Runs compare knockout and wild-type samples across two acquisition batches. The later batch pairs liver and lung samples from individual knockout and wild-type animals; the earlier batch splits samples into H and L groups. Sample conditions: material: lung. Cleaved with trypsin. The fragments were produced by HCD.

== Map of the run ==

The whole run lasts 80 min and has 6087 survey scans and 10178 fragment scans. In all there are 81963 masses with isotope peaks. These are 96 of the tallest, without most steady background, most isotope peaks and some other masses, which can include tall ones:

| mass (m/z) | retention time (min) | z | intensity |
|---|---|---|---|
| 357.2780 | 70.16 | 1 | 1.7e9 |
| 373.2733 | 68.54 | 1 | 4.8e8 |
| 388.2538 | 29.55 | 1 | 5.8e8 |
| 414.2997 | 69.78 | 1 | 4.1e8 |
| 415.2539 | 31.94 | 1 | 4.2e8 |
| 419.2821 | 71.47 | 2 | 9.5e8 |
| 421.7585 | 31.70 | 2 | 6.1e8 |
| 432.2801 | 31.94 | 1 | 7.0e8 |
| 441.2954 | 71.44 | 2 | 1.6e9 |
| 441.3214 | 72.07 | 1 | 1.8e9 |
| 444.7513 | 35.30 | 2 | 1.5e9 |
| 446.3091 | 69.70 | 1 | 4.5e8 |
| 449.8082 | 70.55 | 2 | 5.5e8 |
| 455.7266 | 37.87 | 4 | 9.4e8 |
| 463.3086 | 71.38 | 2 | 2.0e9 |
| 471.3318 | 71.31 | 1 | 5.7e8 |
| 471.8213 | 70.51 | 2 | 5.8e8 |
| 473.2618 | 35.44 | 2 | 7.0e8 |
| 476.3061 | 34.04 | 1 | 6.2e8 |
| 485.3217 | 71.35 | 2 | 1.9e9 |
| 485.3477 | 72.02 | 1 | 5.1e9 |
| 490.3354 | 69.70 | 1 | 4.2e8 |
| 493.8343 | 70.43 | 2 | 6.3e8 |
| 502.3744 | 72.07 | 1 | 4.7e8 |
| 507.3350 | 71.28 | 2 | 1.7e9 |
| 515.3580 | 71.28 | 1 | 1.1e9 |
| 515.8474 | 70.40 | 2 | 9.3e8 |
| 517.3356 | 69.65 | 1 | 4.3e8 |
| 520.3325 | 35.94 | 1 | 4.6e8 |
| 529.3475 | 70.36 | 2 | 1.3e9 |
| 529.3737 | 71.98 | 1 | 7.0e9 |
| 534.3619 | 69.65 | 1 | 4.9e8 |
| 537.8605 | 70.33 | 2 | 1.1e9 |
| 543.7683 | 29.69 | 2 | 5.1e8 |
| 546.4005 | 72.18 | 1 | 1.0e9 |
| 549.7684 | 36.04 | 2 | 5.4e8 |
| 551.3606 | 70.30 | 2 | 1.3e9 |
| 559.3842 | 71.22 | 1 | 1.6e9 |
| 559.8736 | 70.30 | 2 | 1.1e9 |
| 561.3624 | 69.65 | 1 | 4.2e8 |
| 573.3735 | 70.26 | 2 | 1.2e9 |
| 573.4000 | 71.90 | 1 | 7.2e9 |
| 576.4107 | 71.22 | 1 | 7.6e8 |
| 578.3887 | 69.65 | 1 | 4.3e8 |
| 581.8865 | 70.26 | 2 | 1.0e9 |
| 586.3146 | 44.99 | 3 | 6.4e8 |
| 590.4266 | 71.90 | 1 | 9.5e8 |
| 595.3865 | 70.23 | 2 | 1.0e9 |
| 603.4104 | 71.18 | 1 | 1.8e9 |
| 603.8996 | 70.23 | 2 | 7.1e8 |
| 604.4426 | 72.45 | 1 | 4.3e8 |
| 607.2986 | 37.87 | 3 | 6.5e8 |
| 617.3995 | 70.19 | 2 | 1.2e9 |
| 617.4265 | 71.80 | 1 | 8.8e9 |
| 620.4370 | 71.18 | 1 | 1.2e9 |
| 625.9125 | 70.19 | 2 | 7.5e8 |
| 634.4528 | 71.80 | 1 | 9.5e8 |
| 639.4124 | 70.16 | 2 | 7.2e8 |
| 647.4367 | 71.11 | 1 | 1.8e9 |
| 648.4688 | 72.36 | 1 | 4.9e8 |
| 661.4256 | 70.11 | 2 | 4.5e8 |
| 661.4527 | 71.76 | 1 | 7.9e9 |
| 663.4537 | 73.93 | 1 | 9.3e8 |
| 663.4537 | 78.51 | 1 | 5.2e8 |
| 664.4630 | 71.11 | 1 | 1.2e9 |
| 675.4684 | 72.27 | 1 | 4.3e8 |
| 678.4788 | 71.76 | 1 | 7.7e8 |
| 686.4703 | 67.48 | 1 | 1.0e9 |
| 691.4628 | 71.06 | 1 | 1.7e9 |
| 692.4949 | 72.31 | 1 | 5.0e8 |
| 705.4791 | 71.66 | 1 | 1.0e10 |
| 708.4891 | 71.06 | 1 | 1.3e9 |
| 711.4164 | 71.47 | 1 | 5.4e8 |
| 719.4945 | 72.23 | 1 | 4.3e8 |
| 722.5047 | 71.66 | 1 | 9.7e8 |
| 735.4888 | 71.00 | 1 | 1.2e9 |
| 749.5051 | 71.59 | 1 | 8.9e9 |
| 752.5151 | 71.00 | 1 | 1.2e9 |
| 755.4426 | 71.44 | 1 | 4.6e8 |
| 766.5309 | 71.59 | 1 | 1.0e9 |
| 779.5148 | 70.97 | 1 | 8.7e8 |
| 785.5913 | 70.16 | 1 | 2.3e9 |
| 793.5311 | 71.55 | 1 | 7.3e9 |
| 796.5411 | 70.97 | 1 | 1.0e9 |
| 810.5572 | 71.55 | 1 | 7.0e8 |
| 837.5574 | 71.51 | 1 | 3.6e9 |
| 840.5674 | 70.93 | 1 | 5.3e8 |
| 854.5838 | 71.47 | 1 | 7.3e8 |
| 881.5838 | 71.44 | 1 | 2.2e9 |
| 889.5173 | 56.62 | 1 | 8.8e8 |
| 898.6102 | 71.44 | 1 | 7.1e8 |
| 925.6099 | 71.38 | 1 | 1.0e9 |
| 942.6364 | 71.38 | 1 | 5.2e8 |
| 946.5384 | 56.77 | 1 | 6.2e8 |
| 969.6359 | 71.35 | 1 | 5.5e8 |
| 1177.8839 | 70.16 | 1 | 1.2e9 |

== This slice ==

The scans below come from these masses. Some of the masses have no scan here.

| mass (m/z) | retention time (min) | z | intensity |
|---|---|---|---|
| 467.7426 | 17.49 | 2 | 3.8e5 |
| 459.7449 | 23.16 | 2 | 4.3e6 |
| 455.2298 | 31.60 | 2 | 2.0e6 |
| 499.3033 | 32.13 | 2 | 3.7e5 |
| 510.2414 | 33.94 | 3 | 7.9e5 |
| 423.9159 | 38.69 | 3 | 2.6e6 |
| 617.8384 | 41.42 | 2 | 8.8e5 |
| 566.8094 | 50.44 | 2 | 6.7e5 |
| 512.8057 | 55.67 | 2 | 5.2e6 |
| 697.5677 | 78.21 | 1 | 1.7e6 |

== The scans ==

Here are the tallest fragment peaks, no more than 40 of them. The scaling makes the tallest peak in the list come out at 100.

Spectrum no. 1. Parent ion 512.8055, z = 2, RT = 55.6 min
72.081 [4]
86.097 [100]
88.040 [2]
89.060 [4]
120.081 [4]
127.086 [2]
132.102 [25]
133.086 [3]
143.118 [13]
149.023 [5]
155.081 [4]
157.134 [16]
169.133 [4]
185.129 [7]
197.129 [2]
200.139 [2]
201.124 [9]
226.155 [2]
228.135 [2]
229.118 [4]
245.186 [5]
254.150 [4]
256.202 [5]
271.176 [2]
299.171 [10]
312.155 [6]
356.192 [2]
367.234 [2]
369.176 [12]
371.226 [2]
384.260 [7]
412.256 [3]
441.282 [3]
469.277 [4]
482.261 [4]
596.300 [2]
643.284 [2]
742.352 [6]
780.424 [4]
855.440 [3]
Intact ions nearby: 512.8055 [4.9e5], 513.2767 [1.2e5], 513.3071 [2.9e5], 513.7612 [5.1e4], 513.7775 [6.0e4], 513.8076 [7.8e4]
Candidate: ALGGIGPVDLL
Confidence in the match: very high, 99%
Explained peaks:
| m/z | ion |
|---|---|
| 72.08 | immonium V |
| 86.10 | immonium L/I |
| 88.04 | immonium D |
| 127.09 | GP-CO internal |
| 132.10 | y1 |
| 155.08 | GP internal |
| 157.13 | a2 |
| 169.13 | PV-CO internal |
| 185.13 | b2 |
| 197.13 | PV internal |
| 201.12 | DL-CO internal |
| 228.14 | LGG internal |
| 229.12 | DL internal |
| 245.19 | y2 |
| 254.15 | GPV internal |
| 271.18 | a4 |
| 299.17 | b4 |
| 312.16 | PVD internal |
| 367.23 | IGPV internal |
| 369.18 | GPVD internal |
| 384.26 | a5 |
| 412.26 | b5 |
| 441.28 | a6 |
| 469.28 | b6 |
| 780.42 | b9 |

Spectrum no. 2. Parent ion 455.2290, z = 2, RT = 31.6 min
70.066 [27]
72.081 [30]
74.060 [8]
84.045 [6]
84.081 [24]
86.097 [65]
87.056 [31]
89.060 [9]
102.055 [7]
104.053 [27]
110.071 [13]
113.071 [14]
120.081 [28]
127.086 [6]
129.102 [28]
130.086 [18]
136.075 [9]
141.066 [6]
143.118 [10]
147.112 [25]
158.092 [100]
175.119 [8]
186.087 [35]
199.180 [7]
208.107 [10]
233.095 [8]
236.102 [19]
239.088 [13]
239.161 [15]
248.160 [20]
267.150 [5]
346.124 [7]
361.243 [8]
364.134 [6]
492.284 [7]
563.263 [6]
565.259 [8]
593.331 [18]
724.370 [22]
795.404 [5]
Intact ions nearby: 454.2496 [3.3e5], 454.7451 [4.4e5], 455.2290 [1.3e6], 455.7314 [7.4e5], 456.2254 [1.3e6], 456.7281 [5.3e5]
Candidate: [Carbamidomethyl]-GAMTMLTK
Confidence in the match: high, 85%
Runners-up: anything else (very low, 15%)
Explained peaks:
| m/z | ion |
|---|---|
| 74.06 | immonium T |
| 84.08 | immonium K-NH3 |
| 86.10 | immonium L/I |
| 87.06 | a1 |
| 104.05 | immonium M |
| 129.10 | y1-H2O |
| 130.09 | y1-NH3 |
| 147.11 | y1 |
| 158.09 | a2 |
| 186.09 | b2 |
| 233.10 | MT internal |
| 248.16 | y2 |
| 346.12 | MTM-H2O internal |
| 361.24 | y3 |
| 364.13 | MTM internal |
| 492.28 | y4 |
| 593.33 | y5 |
| 724.37 | y6 |
| 795.40 | y7 |

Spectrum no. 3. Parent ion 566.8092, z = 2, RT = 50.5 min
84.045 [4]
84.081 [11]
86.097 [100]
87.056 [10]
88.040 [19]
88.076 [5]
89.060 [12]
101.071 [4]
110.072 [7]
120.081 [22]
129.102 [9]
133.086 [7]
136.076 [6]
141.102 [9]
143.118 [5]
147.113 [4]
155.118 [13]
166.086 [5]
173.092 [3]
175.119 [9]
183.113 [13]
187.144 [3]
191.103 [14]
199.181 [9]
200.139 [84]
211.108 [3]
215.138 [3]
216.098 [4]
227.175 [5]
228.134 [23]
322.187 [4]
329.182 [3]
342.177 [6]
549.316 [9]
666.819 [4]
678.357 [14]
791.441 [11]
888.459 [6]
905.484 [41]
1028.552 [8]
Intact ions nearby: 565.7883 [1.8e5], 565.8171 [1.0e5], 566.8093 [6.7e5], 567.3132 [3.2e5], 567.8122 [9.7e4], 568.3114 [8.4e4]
Candidate: NINIENLFR
Confidence in the match: very high, 99%
Explained peaks:
| m/z | ion |
|---|---|
| 84.05 | immonium E-H2O |
| 86.10 | immonium L/I |
| 87.06 | a1 |
| 120.08 | immonium F |
| 175.12 | y1 |
| 200.14 | a2 |
| 211.11 | b2-NH3 |
| 228.13 | b2 |
| 322.19 | y2 |
| 342.18 | b3 |
| 549.32 | y4 |
| 678.36 | y5 |
| 791.44 | y6 |
| 888.46 | y7-NH3 |
| 905.48 | y7 |

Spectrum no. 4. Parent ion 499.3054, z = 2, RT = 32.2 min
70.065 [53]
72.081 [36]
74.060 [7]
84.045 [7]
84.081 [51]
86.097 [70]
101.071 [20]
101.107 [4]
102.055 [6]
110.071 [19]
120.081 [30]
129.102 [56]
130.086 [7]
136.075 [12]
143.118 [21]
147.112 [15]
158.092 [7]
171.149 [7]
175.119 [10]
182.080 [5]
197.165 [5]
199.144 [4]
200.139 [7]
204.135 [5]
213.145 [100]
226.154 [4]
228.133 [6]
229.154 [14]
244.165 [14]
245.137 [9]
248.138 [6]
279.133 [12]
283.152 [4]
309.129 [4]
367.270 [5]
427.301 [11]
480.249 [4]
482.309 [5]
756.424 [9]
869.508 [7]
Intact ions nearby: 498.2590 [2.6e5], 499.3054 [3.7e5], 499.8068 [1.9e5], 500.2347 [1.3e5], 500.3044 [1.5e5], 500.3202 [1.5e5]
Candidate: KLDLLGNPK
Confidence in the match: moderate, 80%
Runners-up: anything else (very low, 20%)
Explained peaks:
| m/z | ion |
|---|---|
| 70.07 | immonium P |
| 84.08 | immonium K-NH3 |
| 86.10 | immonium L/I |
| 101.11 | a1 |
| 129.10 | y1-H2O |
| 130.09 | y1-NH3 |
| 147.11 | y1 |
| 226.15 | y2-H2O |
| 244.17 | y2 |
| 756.42 | y7 |
| 869.51 | y8 |

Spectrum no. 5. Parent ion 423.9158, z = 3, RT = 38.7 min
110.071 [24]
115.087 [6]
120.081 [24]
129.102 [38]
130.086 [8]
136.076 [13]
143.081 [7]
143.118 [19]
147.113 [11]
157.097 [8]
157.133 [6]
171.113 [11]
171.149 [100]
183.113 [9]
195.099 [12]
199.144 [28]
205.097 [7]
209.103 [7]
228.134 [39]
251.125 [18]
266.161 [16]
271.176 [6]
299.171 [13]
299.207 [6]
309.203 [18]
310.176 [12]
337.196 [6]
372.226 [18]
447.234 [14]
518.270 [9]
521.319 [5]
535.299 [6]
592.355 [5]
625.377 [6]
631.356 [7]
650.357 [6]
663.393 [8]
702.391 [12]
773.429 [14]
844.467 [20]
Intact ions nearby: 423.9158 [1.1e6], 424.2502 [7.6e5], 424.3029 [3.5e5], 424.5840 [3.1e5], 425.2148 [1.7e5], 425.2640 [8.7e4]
Candidate: VVAGVAAALAHKY
Confidence in the match: very high, 99%
Explained peaks:
| m/z | ion |
|---|---|
| 110.07 | immonium H |
| 115.09 | AA-CO internal |
| 129.10 | GV-CO internal |
| 136.08 | immonium Y |
| 143.08 | AA internal |
| 143.12 | VA-CO internal |
| 157.10 | GV internal |
| 171.11 | VA internal |
| 171.15 | a2 |
| 199.14 | b2 |
| 209.10 | AH internal |
| 228.13 | VAG internal |
| 251.13 | y4-NH3^2 |
| 266.16 | HK internal |
| 299.17 | AGVA internal |
| 310.18 | y2 |
| 337.20 | AHK internal |
| 447.23 | y3 |
| 518.27 | y4 |
| 631.36 | y5 |
| 702.39 | y6 |
| 773.43 | y7 |
| 844.47 | y8 |

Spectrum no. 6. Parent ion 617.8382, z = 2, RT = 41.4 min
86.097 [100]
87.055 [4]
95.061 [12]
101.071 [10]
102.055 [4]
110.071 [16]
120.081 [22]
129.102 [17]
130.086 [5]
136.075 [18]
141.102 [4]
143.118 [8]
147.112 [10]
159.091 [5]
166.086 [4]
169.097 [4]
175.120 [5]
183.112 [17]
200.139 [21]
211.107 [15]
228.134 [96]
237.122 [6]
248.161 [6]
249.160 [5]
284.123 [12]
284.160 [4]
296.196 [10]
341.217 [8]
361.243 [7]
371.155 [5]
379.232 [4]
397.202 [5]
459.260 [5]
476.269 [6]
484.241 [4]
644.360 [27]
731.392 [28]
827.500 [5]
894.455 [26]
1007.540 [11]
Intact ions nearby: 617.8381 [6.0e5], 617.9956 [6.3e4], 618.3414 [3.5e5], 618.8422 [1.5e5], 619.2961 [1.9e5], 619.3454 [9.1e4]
Candidate: LNIYSPADLTK
Confidence in the match: very high, 99%
Explained peaks:
| m/z | ion |
|---|---|
| 86.10 | immonium L/I |
| 87.06 | immonium N |
| 129.10 | y1-H2O |
| 130.09 | y1-NH3 |
| 136.08 | immonium Y |
| 141.10 | PA-CO internal |
| 147.11 | y1 |
| 169.10 | PA internal |
| 200.14 | a2 |
| 211.11 | b2-NH3 |
| 228.13 | b2 |
| 248.16 | y2 |
| 284.12 | PAD internal |
| 341.22 | b3 |
| 361.24 | y3 |
| 371.16 | SPAD internal |
| 476.27 | y4 |
| 644.36 | y6 |
| 731.39 | y7 |
| 894.46 | y8 |
| 1007.54 | y9 |

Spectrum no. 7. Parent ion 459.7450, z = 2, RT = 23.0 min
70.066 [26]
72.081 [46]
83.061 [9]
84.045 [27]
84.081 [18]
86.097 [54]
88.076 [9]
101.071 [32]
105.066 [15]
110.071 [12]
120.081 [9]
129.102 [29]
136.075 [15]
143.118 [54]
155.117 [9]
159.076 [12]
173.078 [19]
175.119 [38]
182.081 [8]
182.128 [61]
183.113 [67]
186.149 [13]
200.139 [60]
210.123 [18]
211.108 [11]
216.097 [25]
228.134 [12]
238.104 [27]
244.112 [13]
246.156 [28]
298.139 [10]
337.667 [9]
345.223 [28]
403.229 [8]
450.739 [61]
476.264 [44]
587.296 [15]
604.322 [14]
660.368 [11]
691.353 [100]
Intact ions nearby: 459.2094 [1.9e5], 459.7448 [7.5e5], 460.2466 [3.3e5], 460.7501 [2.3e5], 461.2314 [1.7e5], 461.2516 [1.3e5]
Candidate: QVSQMVAR
Confidence in the match: very high, 99%
Explained peaks:
| m/z | ion |
|---|---|
| 72.08 | immonium V |
| 84.05 | immonium Q-NH3 |
| 101.07 | a1 |
| 175.12 | y1 |
| 200.14 | a2 |
| 210.12 | b2-H2O |
| 211.11 | b2-NH3 |
| 216.10 | SQ internal |
| 228.13 | b2 |
| 246.16 | y2 |
| 298.14 | b3-NH3 |
| 337.67 | y6-NH3^2 |
| 345.22 | y3 |
| 450.74 | precursor-H2O^2 |
| 476.26 | y4 |
| 587.30 | y5-NH3 |
| 604.32 | y5 |
| 691.35 | y6 |

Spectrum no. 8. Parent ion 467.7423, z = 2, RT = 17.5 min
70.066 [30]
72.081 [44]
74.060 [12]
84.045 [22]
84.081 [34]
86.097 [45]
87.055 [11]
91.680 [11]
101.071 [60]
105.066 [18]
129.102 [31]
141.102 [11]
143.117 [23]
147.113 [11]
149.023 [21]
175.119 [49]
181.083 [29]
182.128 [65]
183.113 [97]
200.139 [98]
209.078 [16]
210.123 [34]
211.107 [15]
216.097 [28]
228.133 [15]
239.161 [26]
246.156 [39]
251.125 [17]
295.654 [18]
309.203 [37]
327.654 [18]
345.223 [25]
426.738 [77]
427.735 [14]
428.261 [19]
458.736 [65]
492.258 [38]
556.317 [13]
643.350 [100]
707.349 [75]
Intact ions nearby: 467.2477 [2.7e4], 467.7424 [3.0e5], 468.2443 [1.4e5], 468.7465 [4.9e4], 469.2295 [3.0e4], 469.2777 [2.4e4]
Against scan 7, this peptide measures about 15.99 Da heavier. Shared peaks include that scan's b2, y1, y2 and y3. Moved by the same mass: that scan's y4 to 492.26, y6 to 707.35.
Candidate: QVSQM[Oxidation]VAR
Confidence in the match: very high, 99%
Explained peaks:
| m/z | ion |
|---|---|
| 72.08 | immonium V |
| 84.05 | immonium Q-NH3 |
| 101.07 | a1 |
| 175.12 | y1 |
| 200.14 | a2 |
| 210.12 | b2-H2O |
| 211.11 | b2-NH3 |
| 228.13 | b2 |
| 246.16 | y2 |
| 345.22 | y3 |
| 428.26 | y4-CH4SO |
| 458.74 | precursor-H2O^2 |
| 492.26 | y4 |
| 556.32 | y5-CH4SO |
| 643.35 | y6-CH4SO |
| 707.35 | y6 |

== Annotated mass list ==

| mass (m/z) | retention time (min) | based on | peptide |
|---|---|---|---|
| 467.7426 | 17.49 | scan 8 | QVSQM[Oxidation]VAR |
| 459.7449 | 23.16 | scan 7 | QVSQMVAR |
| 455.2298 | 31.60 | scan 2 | [Carbamidomethyl]-GAMTMLTK |
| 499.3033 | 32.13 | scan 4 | KLDLLGNPK (uncertain) |
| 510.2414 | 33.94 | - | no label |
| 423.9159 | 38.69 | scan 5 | VVAGVAAALAHKY |
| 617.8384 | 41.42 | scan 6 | LNIYSPADLTK |
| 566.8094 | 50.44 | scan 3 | NINIENLFR |
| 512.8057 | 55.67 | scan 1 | ALGGIGPVDLL |
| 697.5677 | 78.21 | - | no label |